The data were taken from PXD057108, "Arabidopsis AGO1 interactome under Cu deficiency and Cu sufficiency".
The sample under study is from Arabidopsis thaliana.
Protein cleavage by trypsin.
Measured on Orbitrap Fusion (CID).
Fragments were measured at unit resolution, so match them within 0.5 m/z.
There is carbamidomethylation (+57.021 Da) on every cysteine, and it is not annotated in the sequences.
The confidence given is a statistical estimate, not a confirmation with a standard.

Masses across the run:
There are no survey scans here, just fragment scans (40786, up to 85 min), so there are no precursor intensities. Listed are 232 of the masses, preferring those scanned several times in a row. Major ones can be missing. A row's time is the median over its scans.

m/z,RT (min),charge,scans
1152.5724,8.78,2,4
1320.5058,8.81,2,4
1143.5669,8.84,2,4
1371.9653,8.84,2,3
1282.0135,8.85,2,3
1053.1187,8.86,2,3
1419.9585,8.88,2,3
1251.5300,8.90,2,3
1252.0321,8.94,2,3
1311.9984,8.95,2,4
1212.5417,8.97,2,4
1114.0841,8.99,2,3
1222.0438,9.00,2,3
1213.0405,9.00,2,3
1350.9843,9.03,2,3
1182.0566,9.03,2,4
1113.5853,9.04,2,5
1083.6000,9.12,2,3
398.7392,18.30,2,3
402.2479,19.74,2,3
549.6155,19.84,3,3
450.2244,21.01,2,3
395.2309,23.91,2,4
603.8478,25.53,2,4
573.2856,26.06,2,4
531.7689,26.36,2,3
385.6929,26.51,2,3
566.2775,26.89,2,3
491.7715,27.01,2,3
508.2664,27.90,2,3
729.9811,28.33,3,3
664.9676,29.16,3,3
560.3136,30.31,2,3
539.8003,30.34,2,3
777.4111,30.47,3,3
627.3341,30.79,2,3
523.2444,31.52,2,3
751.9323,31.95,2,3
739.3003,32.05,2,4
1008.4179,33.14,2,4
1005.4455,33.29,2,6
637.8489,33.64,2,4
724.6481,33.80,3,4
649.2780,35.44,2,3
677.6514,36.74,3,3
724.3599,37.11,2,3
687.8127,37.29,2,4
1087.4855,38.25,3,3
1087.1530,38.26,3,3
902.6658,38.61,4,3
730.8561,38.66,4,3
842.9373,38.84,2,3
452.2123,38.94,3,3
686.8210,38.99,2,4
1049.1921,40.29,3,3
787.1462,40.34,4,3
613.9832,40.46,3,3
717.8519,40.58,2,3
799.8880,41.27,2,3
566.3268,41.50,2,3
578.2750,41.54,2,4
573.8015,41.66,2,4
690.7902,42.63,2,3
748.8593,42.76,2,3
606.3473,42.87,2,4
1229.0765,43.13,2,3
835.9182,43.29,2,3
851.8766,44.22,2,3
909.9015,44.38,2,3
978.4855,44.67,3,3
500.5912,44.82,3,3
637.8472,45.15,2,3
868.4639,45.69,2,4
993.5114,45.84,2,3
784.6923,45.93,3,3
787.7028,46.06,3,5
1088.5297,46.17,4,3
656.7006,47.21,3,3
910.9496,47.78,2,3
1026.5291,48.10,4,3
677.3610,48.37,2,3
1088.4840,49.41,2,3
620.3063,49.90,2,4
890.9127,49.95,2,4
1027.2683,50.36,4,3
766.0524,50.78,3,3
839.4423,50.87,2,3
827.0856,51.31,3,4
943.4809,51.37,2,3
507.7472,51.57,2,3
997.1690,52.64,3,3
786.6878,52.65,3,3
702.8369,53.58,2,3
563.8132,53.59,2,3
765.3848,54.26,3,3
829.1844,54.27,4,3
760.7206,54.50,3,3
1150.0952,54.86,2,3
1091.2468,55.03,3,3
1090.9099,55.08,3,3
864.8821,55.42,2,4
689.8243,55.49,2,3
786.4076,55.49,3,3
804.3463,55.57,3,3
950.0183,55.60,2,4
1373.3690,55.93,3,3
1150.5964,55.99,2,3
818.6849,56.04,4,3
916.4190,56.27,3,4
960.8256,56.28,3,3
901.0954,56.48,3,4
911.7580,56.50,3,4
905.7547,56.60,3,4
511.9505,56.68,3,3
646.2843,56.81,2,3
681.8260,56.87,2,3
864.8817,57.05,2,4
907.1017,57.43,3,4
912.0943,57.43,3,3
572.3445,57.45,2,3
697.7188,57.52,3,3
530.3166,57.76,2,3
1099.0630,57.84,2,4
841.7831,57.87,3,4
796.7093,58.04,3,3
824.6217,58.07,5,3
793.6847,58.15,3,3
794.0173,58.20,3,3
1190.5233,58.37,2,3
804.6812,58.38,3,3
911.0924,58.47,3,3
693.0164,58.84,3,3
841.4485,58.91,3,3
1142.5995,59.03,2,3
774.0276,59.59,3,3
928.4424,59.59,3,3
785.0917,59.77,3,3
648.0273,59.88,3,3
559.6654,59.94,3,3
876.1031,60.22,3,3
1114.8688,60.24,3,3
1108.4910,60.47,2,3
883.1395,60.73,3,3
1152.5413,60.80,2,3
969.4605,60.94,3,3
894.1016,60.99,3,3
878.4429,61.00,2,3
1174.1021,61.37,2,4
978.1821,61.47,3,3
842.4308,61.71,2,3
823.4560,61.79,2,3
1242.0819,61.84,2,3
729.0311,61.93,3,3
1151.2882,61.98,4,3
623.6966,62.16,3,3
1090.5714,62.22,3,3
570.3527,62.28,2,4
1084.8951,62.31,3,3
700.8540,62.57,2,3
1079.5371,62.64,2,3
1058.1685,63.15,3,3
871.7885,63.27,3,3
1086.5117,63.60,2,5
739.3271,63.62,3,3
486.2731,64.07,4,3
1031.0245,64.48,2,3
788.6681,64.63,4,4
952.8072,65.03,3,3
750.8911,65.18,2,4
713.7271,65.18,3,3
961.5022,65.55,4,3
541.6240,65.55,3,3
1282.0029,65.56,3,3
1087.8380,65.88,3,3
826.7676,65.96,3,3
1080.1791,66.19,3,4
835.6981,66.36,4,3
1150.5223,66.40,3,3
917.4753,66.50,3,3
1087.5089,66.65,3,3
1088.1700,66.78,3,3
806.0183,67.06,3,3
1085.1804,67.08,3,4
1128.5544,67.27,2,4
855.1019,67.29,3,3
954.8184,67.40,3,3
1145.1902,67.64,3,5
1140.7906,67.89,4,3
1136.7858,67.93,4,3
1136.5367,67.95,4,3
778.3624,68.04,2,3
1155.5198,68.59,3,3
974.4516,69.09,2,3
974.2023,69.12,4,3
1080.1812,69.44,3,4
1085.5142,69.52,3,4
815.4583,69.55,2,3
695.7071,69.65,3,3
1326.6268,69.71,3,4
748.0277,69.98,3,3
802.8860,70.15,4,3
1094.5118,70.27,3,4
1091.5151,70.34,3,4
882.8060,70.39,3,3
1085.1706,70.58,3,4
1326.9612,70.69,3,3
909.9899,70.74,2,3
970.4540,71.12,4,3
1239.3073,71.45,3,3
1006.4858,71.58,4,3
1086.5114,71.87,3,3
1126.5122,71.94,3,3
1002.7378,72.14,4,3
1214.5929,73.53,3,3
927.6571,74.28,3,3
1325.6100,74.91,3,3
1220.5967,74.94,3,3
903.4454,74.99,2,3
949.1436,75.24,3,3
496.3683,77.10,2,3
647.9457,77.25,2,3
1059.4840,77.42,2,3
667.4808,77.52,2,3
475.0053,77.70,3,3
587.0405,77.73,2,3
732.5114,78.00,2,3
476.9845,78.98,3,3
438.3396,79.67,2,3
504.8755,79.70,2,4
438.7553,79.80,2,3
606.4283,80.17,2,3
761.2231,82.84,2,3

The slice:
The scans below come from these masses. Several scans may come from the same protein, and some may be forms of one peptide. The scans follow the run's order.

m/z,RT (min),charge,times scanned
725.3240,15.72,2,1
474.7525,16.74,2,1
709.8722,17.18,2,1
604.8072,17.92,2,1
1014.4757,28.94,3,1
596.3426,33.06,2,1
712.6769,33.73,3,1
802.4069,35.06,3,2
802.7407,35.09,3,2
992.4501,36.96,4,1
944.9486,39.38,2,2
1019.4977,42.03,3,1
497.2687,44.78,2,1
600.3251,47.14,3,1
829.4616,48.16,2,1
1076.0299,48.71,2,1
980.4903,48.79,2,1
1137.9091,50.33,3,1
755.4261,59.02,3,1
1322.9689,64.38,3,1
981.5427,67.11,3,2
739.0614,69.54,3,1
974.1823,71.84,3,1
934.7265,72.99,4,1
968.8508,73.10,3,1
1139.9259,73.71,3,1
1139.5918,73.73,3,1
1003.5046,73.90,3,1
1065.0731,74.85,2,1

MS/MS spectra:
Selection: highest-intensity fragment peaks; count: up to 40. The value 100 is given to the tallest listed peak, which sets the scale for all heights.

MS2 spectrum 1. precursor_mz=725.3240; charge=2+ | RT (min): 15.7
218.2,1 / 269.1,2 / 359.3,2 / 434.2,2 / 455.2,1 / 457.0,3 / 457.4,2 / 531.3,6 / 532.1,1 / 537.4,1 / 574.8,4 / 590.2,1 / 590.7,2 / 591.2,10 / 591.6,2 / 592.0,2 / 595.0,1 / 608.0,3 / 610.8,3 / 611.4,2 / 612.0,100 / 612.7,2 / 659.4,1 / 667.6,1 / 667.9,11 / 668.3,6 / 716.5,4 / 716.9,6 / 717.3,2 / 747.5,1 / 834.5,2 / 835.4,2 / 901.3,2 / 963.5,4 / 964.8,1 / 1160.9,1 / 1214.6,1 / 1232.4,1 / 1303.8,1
Matched peaks: y2 = 218.2, y5 = 531.3, y8 = 834.5, y9 = 963.5, y11^2 = 574.8, y13^2 = 667.9, b12-18 = 1214.6, precursor-18^2 = 716.5
Best candidate: DGEGKESSEPSEAK (prob. 99%)

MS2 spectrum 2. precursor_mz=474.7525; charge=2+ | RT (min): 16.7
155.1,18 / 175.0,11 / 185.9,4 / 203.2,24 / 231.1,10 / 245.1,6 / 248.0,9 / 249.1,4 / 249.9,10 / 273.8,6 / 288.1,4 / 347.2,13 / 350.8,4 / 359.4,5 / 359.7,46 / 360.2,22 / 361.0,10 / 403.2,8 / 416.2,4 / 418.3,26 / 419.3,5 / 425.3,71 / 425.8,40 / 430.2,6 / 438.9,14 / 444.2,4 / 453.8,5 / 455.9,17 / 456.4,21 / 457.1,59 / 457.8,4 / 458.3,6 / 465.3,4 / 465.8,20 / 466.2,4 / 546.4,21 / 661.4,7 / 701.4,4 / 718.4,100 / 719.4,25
Matched peaks: y1 = 175.0, y3 = 347.2, y4 = 418.3, y5 = 546.4, y5^2 = 273.8, y6 = 661.4, y7 = 718.4, y7^2 = 359.7, y8^2 = 425.3, b2 = 231.1, b3 = 288.1, b4 = 403.2, y7-17 = 701.4, y8-18^2 = 416.2, a2 = 203.2, precursor-18^2 = 465.8, y4 M+1 = 419.3, y7 M+1 = 719.4
Best candidate: VMGDKATAR (prob. 99%)

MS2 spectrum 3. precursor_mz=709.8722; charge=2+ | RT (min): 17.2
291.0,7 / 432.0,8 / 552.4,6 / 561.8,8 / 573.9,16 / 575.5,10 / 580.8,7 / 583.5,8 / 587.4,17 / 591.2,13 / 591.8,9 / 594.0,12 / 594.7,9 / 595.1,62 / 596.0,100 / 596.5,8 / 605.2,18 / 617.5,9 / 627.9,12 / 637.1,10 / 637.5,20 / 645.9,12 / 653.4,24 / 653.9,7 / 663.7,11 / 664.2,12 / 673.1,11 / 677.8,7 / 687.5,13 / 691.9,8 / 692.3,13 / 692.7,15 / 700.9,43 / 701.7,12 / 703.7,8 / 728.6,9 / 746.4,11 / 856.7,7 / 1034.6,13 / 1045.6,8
Matched peaks: y5 = 617.5, y6 = 746.4, y8 = 1034.6, y9^2 = 561.8, y11^2 = 653.4, b9 = 1045.6, b10^2 = 587.4, y9-18^2 = 552.4, y10-18^2 = 596.0, precursor-18^2 = 700.9
Best candidate: LPSSCKEKDQVK (prob. 99%)

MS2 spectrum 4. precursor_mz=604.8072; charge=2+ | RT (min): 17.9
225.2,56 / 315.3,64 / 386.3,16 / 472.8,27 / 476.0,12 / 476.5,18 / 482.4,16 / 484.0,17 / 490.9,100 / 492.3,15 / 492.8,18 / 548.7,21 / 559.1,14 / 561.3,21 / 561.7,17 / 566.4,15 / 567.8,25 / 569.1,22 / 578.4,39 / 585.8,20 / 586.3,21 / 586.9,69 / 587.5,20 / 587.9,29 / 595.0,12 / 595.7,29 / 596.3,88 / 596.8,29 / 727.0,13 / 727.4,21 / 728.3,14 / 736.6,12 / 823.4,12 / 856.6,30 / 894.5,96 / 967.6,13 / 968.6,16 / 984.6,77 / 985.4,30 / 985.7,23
Matched peaks: y3 = 315.3, y4 = 386.3, y8 = 727.4, y9 = 856.6, y10 = 984.6, y10^2 = 492.8, b2 = 225.2, b8 = 823.4, b9 = 894.5, b6-18 = 578.4, b4 or y5-17 = 482.4
Best candidate: SHQEGGNLAPAK (prob. 99%)

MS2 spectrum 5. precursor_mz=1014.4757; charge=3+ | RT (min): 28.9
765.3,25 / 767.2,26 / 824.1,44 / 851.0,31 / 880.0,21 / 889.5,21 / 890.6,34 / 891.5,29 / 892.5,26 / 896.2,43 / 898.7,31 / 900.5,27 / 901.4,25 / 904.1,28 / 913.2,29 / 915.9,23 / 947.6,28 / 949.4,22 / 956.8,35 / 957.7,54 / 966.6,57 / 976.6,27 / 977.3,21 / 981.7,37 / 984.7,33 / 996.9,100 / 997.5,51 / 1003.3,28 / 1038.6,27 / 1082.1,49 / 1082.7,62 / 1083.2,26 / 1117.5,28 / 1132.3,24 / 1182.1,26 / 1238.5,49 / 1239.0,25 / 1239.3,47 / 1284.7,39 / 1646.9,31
Matched peaks: y15 = 1646.9, y15^2 = 824.1, y19^2 = 1038.6, y20^2 = 1082.1, y21^2 = 1117.5, y22^2 = 1182.1, y23^2 = 1238.5, b9 = 966.6, b19^2 = 1003.3, b27^3 = 956.8, b9-17 = 949.4
Best candidate: SLDSYNQASQTTVTGQAHDQQVQNGHAR (prob. 90%)

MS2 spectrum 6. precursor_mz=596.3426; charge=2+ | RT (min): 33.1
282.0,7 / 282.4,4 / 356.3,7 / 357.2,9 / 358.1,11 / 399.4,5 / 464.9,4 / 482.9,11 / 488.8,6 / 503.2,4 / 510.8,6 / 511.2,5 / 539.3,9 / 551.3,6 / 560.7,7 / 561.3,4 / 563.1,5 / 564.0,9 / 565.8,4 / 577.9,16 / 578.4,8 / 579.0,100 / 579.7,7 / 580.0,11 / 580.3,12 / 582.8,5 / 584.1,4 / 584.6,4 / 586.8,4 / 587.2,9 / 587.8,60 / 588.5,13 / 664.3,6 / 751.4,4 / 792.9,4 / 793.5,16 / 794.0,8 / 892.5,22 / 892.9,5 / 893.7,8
Matched peaks: y7 = 793.5, y8 = 892.5, y9^2 = 510.8, y10^2 = 539.3, b4 = 399.4, precursor-18^2 = 587.8
Best candidate: NGKVDTAFIVK (prob. 99%)

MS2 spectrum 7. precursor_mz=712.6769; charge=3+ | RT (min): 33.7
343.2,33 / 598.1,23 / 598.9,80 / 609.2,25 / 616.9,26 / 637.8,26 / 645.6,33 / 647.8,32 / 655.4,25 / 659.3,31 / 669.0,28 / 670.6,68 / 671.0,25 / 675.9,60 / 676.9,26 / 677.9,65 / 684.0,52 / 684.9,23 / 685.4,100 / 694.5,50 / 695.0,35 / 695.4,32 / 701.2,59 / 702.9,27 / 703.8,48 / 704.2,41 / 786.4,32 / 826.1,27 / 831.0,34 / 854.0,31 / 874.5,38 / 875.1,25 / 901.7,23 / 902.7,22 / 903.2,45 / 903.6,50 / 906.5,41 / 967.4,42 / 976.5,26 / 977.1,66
Matched peaks: y7 = 685.4, y8 = 786.4, y13^2 = 694.5, y16^2 = 831.0, y17^2 = 874.5, y18^2 = 903.2, y19^2 = 976.5, y20^3 = 684.0, b13^2 = 675.9, b17^2 = 875.1, b12-18^2 = 609.2, b18-18^2 or y9 = 901.7
Best candidate: SPFGSDASQKETDTPEAAVAK (prob. 90%)

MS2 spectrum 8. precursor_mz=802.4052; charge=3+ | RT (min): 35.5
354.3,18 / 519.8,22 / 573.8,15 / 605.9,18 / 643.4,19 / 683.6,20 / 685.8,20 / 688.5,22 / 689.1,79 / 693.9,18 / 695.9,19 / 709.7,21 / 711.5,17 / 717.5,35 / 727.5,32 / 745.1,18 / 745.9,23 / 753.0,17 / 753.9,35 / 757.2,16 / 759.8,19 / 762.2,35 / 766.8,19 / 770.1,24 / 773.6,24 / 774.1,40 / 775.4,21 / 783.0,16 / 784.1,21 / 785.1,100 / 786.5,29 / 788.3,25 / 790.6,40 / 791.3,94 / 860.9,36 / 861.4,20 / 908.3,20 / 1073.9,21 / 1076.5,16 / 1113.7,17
Matched peaks: y7 = 685.8, y15^2 = 773.6, b7 = 745.9, b8 = 860.9, b16^2 = 861.4
Best candidate: LRSPFGSDASQKETDTPEAAVAK (prob. 90%)

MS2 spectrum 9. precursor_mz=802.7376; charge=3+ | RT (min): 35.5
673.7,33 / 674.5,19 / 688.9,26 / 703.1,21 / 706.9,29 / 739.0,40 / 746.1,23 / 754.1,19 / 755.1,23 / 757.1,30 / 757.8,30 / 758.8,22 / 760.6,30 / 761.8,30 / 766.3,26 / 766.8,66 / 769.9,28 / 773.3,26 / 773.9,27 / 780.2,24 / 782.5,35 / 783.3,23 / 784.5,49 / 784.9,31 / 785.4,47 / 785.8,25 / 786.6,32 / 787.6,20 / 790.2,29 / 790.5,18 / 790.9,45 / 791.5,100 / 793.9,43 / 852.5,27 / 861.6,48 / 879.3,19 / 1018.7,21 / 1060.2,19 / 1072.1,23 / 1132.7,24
Matched peaks: none
Best candidate: unidentified

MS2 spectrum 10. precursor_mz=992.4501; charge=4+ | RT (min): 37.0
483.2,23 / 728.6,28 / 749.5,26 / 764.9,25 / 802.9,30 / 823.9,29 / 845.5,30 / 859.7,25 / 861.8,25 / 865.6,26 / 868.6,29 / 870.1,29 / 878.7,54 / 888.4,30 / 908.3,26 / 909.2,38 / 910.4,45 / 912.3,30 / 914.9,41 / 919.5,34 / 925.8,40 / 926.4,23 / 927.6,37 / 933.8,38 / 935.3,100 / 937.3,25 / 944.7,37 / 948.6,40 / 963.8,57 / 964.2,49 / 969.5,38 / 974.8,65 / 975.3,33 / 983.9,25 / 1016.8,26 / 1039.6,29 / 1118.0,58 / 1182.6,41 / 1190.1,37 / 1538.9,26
Matched peaks: y7 = 845.5, y16^2 = 859.7, y27^3 = 912.3, y30^3 = 1016.8, b9 = 919.5, b20^2 = 974.8, b19-18^2 or b19-17^2 = 937.3
Best candidate: DGEGKESSEPSEAKTASAEGLSTNTGEEASAITHDETSR selected as M+1 (prob. 25%) / DGEGKESSEPSEAKTASAEGLSTN[Deamidated]TGEEASAITHDETSR (prob. 15%)

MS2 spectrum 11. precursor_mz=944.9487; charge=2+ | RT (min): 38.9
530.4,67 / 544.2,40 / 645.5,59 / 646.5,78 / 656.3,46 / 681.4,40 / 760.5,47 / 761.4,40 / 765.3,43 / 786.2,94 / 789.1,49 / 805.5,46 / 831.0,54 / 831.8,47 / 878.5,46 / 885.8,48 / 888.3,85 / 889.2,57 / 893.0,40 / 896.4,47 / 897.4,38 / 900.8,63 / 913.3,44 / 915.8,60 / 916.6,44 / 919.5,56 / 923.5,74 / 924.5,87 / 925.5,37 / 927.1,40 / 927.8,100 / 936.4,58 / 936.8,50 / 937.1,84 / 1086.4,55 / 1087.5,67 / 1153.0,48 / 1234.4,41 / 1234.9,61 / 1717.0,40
Matched peaks: y4 = 530.4, y5 = 645.5, y6 = 760.5, y7 = 923.5, y8 = 1086.4, y10^2 = 681.4, b6 = 656.3
Best candidate: LGNENQFYYDDNLKR (prob. 99%)

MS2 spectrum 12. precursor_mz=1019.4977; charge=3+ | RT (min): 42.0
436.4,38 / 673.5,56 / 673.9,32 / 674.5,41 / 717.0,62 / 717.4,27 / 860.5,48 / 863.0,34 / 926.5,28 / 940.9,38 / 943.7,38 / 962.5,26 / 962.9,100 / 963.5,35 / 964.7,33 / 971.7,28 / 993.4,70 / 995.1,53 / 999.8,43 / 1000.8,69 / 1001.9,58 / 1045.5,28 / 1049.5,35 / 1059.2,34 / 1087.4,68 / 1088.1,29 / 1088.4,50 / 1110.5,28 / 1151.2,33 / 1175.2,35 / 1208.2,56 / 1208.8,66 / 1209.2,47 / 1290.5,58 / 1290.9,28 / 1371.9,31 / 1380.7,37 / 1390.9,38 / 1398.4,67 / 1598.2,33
Matched peaks: y13^2 = 673.5, y14^2 = 717.0, y18^2 = 971.7, y21^2 = 1087.4, y22^2 = 1151.2, y23^2 = 1208.2, y24^3 = 860.5, b20^2 = 1110.5, b25^2 = 1371.9, y18-18^2 = 962.5, y26-18^3 or y26-17^3 = 926.5
Best candidate: YVDTYNQGSSSMYQSPPVQSSKPPIPAK (prob. 90%)

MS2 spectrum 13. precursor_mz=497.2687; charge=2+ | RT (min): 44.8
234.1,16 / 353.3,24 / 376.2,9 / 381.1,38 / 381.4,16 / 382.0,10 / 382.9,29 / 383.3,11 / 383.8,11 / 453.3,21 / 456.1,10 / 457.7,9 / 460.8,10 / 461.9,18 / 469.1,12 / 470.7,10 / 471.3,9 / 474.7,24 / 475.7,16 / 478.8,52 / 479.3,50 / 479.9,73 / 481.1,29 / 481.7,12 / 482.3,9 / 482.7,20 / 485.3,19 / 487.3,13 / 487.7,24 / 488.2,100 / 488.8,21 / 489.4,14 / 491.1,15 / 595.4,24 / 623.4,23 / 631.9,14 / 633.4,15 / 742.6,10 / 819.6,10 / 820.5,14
Matched peaks: none
Best candidate: unknown

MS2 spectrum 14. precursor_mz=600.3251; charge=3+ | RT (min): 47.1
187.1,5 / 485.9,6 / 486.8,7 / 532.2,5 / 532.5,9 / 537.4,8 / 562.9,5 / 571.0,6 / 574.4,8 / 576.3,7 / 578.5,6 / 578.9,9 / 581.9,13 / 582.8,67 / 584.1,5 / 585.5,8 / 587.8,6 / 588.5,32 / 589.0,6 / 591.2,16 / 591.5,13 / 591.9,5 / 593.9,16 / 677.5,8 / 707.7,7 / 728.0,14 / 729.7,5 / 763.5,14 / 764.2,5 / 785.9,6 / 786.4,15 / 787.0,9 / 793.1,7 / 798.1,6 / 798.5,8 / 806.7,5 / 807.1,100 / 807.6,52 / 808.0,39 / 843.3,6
Matched peaks: y13^2 = 677.5, y14^2 = 728.0, y16^2 = 807.1, b2 = 187.1, y16-18^3 = 532.5, y15^2 or b8 = 763.5
Best candidate: SVSATETSADVLHGIAIK (prob. 60%)

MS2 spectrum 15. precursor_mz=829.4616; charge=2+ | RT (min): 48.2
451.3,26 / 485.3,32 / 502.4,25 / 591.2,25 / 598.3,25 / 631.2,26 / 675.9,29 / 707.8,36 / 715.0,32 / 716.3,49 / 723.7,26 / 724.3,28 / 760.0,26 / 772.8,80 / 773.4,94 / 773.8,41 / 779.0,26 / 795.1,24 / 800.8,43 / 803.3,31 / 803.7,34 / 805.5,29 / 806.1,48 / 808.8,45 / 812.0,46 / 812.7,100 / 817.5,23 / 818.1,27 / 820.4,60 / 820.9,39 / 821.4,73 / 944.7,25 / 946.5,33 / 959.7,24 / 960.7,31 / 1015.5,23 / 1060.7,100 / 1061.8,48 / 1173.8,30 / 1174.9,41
Matched peaks: y4 = 502.4, y5 = 631.2, y8 = 959.7, y9 = 1060.7, y10 = 1173.8, y12^2 = 716.3, y13^2 = 773.4, b4 = 485.3, b5 = 598.3, precursor-18^2 = 820.4, y9 M+1 = 1061.8
Best candidate: LNQEITSKIEEVVR (prob. 99%)

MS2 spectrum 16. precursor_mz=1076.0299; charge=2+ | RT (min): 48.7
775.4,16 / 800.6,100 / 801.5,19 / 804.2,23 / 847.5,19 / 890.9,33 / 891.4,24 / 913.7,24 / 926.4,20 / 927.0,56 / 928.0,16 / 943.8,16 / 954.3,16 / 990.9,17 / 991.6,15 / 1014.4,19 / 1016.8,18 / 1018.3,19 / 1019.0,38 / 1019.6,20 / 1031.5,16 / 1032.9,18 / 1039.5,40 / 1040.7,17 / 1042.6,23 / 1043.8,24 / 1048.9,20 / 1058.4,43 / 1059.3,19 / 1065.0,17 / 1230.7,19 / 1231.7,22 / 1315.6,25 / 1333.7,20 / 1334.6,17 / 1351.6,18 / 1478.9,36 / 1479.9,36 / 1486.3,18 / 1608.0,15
Matched peaks: y7 = 800.6, y8 = 913.7, y9 = 1042.6, y13 = 1478.9, y15^2 = 804.2, y17^2 = 890.9, y20^2 = 1040.7, b10 = 847.5, b14 = 1351.6, b14-18 = 1333.7, y7 M+1 = 801.5, b14-18 M+1 = 1334.6, y13 M+1 = 1479.9
Best candidate: AEVASSGASSFDELPDALKEK (prob. 99%)

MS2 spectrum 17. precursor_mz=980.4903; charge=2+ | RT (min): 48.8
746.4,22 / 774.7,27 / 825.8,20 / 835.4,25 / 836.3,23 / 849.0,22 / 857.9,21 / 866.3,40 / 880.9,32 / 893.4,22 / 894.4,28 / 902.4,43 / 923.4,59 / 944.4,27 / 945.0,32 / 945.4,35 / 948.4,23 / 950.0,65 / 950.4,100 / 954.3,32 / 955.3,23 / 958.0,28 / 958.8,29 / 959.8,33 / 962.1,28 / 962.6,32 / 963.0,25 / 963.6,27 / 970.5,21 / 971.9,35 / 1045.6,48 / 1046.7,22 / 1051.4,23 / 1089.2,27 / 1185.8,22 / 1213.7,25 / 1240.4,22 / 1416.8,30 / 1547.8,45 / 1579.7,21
Matched peaks: y6 = 746.4, y7 = 902.4, y14 = 1547.8, y14^2 = 774.7, y16^2 = 880.9, b14 = 1416.8, precursor-18^2 = 971.9
Best candidate: VTVISGLTGDDRSDFSYK (prob. 90%)

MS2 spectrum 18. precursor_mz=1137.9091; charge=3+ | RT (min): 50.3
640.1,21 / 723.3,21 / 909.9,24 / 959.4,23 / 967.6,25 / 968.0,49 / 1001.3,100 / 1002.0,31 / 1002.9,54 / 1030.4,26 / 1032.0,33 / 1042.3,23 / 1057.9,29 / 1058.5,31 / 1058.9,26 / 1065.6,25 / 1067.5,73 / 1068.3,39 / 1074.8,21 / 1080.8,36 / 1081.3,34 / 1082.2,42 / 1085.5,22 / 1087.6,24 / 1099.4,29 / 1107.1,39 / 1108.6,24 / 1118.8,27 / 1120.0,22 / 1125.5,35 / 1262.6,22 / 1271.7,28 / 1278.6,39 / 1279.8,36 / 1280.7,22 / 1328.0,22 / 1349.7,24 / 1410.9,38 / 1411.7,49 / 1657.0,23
Matched peaks: y10 = 1082.2, y12 = 1278.6, y13 = 1349.7, y19^2 = 1001.3, b18^2 = 967.6, b19^2 = 1032.0, b20^2 = 1067.5, y12^2 or b12-18^2 = 640.1, y20^2 or b20-18^2 = 1057.9, y12 M+1 = 1279.8
Best candidate: FIDEGTVVHGNQIPVNNVQAPVNTYQDTAAAK selected as M+1 (prob. 55%)

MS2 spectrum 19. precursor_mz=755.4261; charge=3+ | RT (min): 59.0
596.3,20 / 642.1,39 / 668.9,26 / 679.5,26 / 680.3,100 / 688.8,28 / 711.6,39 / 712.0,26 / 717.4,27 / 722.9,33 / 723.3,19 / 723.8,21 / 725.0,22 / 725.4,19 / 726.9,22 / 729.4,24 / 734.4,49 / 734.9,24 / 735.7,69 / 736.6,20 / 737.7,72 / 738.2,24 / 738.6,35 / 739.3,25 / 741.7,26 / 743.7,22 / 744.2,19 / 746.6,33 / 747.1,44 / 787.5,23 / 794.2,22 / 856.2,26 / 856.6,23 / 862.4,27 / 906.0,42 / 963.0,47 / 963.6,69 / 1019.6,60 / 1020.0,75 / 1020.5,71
Matched peaks: y9 = 1020.5, y11^2 = 596.3, y13^2 = 734.4, y15^2 = 856.2, y17^2 = 963.0, y18^2 = 1020.0, y18^3 = 680.3, b14^2 = 794.2
Best candidate: LILDVEDFKNGKVDTAFIVK (prob. 90%)

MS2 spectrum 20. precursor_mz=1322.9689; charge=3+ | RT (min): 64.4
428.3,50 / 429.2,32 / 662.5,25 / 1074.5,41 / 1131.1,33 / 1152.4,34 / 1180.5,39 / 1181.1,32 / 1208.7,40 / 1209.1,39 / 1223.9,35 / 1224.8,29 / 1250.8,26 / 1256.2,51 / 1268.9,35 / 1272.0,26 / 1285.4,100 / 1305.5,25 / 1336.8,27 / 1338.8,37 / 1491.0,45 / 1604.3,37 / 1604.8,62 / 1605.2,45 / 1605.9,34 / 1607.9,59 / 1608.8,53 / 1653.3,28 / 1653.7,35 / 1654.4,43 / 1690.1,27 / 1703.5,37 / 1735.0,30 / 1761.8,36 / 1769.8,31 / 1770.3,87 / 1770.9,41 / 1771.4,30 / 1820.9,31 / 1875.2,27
Matched peaks: y4 = 428.3, y15 = 1607.9, y29^2 = 1604.3, y30^2 = 1653.7, y31^2 = 1703.5, b19^2 = 1074.5, b20^2 = 1131.1, b22^2 = 1223.9, b27^2 = 1491.0, b31^2 = 1735.0, b32^2 = 1770.3, b34^2 = 1875.2, b34^3 = 1250.8, b23-18^2 = 1272.0, y15 M+1 = 1608.8
Best candidate: DAPMFVVGVN[Deamidated]EHEYKSDLDIVSNASCTTNCLAPLAK (prob. 60%) / DAPMFVVGVNEHEYKSDLDIVSNASCTTN[Deamidated]CLAPLAK (prob. 5%)
Too few site-determining ions to place the modification firmly.

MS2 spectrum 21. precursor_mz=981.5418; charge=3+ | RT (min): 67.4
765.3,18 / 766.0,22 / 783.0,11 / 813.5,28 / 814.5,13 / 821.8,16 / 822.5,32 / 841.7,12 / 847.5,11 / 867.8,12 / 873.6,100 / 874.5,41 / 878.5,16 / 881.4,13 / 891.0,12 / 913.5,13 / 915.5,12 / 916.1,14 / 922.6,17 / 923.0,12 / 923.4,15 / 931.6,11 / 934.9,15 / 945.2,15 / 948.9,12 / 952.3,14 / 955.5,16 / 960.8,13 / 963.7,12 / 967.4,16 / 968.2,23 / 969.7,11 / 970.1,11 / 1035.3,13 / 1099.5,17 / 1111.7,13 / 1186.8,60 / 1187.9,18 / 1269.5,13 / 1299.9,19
Matched peaks: y8 = 873.6, y11 = 1186.8, y12 = 1299.9, y18^2 = 967.4, b14^2 = 765.3, b16^2 = 878.5, b19^2 = 1035.3, y9-17 or b18-18^2 = 969.7, y8 M+1 = 874.5, y11 M+1 = 1187.9
Best candidate: ILREDGEPVGYNDALISILPSFPGIKK selected as M+1 (prob. 70%) / ILREDGEPVGYNDALITVLPSFPGIKK selected as M+1 (prob. 5%)

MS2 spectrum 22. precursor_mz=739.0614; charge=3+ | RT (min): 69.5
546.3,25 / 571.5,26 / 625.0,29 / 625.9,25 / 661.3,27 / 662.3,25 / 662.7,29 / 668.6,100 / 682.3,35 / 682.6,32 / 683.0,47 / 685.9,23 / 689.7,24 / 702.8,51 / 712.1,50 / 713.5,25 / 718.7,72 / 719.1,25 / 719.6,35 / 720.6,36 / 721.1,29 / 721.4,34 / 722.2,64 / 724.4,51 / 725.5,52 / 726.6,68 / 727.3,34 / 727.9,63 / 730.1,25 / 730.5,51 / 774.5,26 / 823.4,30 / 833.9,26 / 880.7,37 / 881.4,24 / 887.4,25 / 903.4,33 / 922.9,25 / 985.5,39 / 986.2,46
Matched peaks: y5 = 546.3, y6 = 661.3, y7 = 774.5, y8 = 903.4, y15^2 = 823.4, b6 = 571.5, b9 = 880.7, y12^2 or b7 = 668.6
Best candidate: AALSVEPVLPSFTEIDSGNLR (prob. 90%)

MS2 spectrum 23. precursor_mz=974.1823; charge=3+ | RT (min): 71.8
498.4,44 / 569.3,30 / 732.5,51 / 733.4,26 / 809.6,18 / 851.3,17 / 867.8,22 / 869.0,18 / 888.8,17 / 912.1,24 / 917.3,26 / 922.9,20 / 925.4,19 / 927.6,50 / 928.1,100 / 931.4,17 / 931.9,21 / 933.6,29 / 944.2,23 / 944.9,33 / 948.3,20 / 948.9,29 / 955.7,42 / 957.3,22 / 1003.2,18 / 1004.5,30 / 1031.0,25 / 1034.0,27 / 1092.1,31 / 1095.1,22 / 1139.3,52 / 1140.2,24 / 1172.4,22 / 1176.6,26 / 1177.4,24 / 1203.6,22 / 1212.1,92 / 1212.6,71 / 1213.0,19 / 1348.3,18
Matched peaks: y4 = 498.4, y5 = 569.3, y6 = 732.5, b8 = 931.4, b17^2 = 944.9, b20^2 = 1095.1, b21^2 = 1176.6, b22^2 = 1212.1, y6 M+1 = 733.4
Best candidate: EADM[Oxidation]VNRVPLIVTGNDFSTLYAPLIR (prob. 60%)

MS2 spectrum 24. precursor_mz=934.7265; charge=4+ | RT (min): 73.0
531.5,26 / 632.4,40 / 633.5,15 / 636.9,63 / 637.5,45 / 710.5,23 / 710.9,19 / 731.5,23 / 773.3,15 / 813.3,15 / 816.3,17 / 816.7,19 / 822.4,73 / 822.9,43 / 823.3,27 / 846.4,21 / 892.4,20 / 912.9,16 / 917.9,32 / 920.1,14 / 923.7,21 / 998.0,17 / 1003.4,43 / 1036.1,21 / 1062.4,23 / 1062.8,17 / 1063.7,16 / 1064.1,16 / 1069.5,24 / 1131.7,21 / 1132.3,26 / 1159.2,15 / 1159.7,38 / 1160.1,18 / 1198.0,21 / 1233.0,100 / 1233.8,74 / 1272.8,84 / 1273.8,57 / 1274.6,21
Matched peaks: y5 = 531.5, y6 = 632.4, y7 = 731.5, y8 = 846.4, y10 = 1062.4, y12 = 1272.8, y12^2 = 636.9, b15^2 = 917.9, b20^2 = 1159.2, b20^3 = 773.3, b21^2 = 1233.0, b21^3 = 822.4, b23^3 = 892.4, b28^3 = 1069.5, b6-18 or y13^2 = 710.5, y6 M+1 = 633.5, y12 M+1 = 1273.8
Best candidate: EKDQVKEGQILCYIEQLGGQFPIESDVTGEVVK (prob. 90%)

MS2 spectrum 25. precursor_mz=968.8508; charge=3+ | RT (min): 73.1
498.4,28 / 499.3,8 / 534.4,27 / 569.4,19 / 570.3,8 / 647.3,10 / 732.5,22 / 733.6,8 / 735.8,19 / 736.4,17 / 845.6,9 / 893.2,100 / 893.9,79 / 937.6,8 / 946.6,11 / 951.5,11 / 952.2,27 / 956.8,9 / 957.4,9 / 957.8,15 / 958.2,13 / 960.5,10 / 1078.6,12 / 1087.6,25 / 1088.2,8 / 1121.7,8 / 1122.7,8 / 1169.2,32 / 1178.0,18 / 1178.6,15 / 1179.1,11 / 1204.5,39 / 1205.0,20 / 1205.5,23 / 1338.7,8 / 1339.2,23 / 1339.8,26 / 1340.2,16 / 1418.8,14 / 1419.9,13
Matched peaks: y4 = 498.4, y5 = 569.4, y6 = 732.5, y7 = 845.6, y8 = 946.6, b22^2 = 1204.5, y4 M+1 = 499.3, y5 M+1 = 570.3, y6 M+1 = 733.6
Best candidate: EADMVNRVPLIVTGNDFSTLYAPLIR (prob. 90%)

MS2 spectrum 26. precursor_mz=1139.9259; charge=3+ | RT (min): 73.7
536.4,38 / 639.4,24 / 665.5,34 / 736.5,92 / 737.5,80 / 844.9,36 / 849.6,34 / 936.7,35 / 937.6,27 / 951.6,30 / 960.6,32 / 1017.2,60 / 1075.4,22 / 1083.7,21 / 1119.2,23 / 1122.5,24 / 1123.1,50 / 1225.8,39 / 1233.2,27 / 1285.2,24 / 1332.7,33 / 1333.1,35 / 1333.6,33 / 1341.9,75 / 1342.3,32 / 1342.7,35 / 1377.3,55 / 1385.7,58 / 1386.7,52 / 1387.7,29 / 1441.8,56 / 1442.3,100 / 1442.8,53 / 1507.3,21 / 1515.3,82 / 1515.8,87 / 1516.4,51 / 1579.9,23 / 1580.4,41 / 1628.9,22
Matched peaks: y4 = 536.4, y5 = 665.5, y6 = 736.5, y7 = 849.6, y8 = 936.7, y11 = 1225.8, y12 = 1385.7, b12^2 = 639.4, b18^2 = 960.6, b19^2 = 1017.2, b24^2 = 1285.2, b25^2 = 1341.9, b26^2 = 1377.3, b27^2 = 1441.8, b28^2 = 1515.3, b29^2 = 1579.9, b18-18^2 = 951.6, y8 M+1 = 937.6, y12 M+1 = 1386.7
Best candidate: LNAQ[Deamidated]LVPKPSEVEALVTEICDSSSIAEFELK (prob. 35%) / LN[Deamidated]AQLVPKPSEVEALVTEICDSSSIAEFELK (prob. 35%)
Too few site-determining ions to place the modification firmly.

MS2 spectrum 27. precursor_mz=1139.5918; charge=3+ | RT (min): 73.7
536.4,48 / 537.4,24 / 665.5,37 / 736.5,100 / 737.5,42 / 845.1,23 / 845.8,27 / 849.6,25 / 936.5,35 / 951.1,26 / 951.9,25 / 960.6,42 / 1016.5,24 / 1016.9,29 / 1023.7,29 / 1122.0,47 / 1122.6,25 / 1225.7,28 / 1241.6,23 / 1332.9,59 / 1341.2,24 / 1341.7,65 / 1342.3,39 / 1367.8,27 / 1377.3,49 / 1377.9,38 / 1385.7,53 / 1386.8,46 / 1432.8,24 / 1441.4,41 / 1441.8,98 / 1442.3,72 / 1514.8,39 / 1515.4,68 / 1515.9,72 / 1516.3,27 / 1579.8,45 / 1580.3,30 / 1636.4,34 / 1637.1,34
Matched peaks: y4 = 536.4, y5 = 665.5, y7 = 849.6, y8 = 936.5, y9 = 1023.7, y11 = 1225.7, y12 = 1385.7, b16^2 = 845.1, b19^2 = 1016.9, b27^2 = 1441.4, b28^2 = 1514.8, b18-18^2 = 951.1, y6 or b7 = 736.5, y24^2 or b25^2 = 1341.2, b26-18^2 or y12-18 = 1367.8, y12 M+1 = 1386.8
Best candidate: LNAQLVPKPSEVEALVTEICDSSSIAEFELK (prob. 90%)

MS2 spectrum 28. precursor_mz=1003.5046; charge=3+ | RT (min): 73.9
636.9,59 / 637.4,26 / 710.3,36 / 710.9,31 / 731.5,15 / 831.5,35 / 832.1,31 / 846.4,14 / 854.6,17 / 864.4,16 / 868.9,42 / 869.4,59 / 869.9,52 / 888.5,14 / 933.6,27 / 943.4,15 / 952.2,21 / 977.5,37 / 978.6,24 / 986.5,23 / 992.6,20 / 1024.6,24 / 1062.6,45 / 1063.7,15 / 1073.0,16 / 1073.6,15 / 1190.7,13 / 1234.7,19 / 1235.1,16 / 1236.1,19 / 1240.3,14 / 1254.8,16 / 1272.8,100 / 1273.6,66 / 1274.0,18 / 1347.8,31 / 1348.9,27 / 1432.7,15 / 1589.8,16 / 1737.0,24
Compared with scan 24, this peptide measures about 727.38 Da lighter. Recurring here: that scan's y10, y12 and y12^2. Moved by the same mass, divided by the ion's charge: that scan's b21^2 to 868.9 (b15^2 here).
Matched peaks: y9 = 933.6, y10 = 1062.6, y12 = 1272.8, y12^2 = 636.9, y13^2 = 710.3, y16^2 = 831.5, y17^2 = 888.5, y18^2 = 952.2, y22^2 = 1235.1, b7 = 864.4, b8 = 977.5, b14 = 1589.8, b15 = 1737.0, b15^2 = 868.9, y12-18 = 1254.8, y7 or b13^2 = 731.5, y8 or b7-18 = 846.4, y20^2 or b19-18^2 = 1073.0, b11 or y24^2 = 1347.8, b8 M+1 = 978.6, y10 M+1 = 1063.7
Best candidate: EGQILCYIEQLGGQFPIESDVTGEVVK (prob. 90%)

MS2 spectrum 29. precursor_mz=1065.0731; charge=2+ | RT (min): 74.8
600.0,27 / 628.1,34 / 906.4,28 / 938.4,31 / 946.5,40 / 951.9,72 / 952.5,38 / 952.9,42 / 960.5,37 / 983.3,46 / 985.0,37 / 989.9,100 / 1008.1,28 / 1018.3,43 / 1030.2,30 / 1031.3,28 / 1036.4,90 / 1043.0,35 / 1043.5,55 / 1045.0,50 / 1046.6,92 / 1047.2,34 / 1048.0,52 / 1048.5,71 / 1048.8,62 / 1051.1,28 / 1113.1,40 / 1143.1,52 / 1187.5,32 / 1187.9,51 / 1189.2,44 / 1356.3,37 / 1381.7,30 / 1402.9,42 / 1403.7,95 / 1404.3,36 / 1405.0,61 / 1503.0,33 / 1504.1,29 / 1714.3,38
Matched peaks: y11 = 1187.9, y13 = 1402.9, b6 = 628.1
Best candidate: DGNDLLVSQEITLLEALTGK (prob. 60%)

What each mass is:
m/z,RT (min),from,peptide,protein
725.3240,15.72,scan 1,DGEGKESSEPSEAK,MSBP2
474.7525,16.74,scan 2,VMGDKATAR,CAC2
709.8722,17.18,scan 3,LPSSCKEKDQVK,BLP2
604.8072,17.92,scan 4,SHQEGGNLAPAK,MAG5
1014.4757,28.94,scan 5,SLDSYNQASQTTVTGQAHDQQVQNGHAR,MAG5
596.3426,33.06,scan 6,NGKVDTAFIVK,CAC2
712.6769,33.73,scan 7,SPFGSDASQKETDTPEAAVAK,MAG5
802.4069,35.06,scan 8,LRSPFGSDASQKETDTPEAAVAK,MAG5
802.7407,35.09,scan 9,unknown,-
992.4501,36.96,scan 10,DGEGKESSEPSEAKTASAEGLSTNTGEEASAITHDETSR selected as M+1 (only a guess),"MSBP2, if the peptide is right"
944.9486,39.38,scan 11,LGNENQFYYDDNLKR,MAG5
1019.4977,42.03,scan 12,YVDTYNQGSSSMYQSPPVQSSKPPIPAK,MAG5
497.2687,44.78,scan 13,unknown,-
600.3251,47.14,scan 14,SVSATETSADVLHGIAIK (uncertain),"CPL1, if the peptide is right"
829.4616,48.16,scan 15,LNQEITSKIEEVVR,CAC3
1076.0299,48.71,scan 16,AEVASSGASSFDELPDALKEK,CAC3
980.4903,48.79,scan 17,VTVISGLTGDDRSDFSYK,F14L17.11
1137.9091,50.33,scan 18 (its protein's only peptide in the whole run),FIDEGTVVHGNQIPVNNVQAPVNTYQDTAAAK selected as M+1 (uncertain),"Nuclear transport factor 2 (NTF2) family protein with RNA binding (RRM-RBD-RNP motifs) domain-containing protein (F4J8X6), if the peptide is right (rests on one peptide)"
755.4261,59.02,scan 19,LILDVEDFKNGKVDTAFIVK,CAC2
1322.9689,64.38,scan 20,DAPMFVVGVN[Deamidated]EHEYKSDLDIVSNASCTTNCLAPLAK (uncertain),"GAPC2 (or a close relative), if the peptide is right"
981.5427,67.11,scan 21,ILREDGEPVGYNDALISILPSFPGIKK selected as M+1 (uncertain),"BLP2, if the peptide is right"
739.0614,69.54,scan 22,AALSVEPVLPSFTEIDSGNLR,WHY2
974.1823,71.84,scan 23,EADM[Oxidation]VNRVPLIVTGNDFSTLYAPLIR (uncertain),"Ribulose bisphosphate carboxylase/oxygenase activase, chloroplastic (A0A5S9WTY3), if the peptide is right"
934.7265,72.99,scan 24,EKDQVKEGQILCYIEQLGGQFPIESDVTGEVVK,BLP2
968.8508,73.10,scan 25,EADMVNRVPLIVTGNDFSTLYAPLIR,"Ribulose bisphosphate carboxylase/oxygenase activase, chloroplastic (A0A5S9WTY3)"
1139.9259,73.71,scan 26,LNAQ[Deamidated]LVPKPSEVEALVTEICDSSSIAEFELK (only a guess),"BLP2, if the peptide is right"
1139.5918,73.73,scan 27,LNAQLVPKPSEVEALVTEICDSSSIAEFELK,BLP2
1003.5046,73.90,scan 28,EGQILCYIEQLGGQFPIESDVTGEVVK,BLP2
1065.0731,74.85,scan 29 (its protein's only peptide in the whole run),DGNDLLVSQEITLLEALTGK (uncertain),"J domain-containing protein (A0A654FIA4), if the peptide is right (rests on one peptide)"

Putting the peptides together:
- Scans 2, 6 and 19: 3 peptides of Biotin carboxylase, chloroplastic (CAC2, O04983). These scans cover residues 184-192 and 496-515 of its 537 residues.
- Scans 3, 24, 27 and 28: 4 peptides of Putative acetyl-CoA carboxylase biotin-containing subunit (BLP2, Q8GRT9). These scans cover residues 83-113 and 196-234 of its 263 residues. Scans 21 and 26 may belong here too.
- Scans 4, 5, 7, 8, 11 and 12: 6 peptides of Protein transport protein SEC16A homolog (MAG5, Q9FGK9). These scans cover residues 339-366, 647-669, 941-952, 1094-1108 and 1192-1219 of its 1350 residues.
- Scans 15 and 16: 2 peptides of Acetyl-coenzyme A carboxylase carboxyl transferase subunit alpha, chloroplastic (CAC3, Q9LD43). These scans cover residues 584-604 and 655-668 of its 769 residues.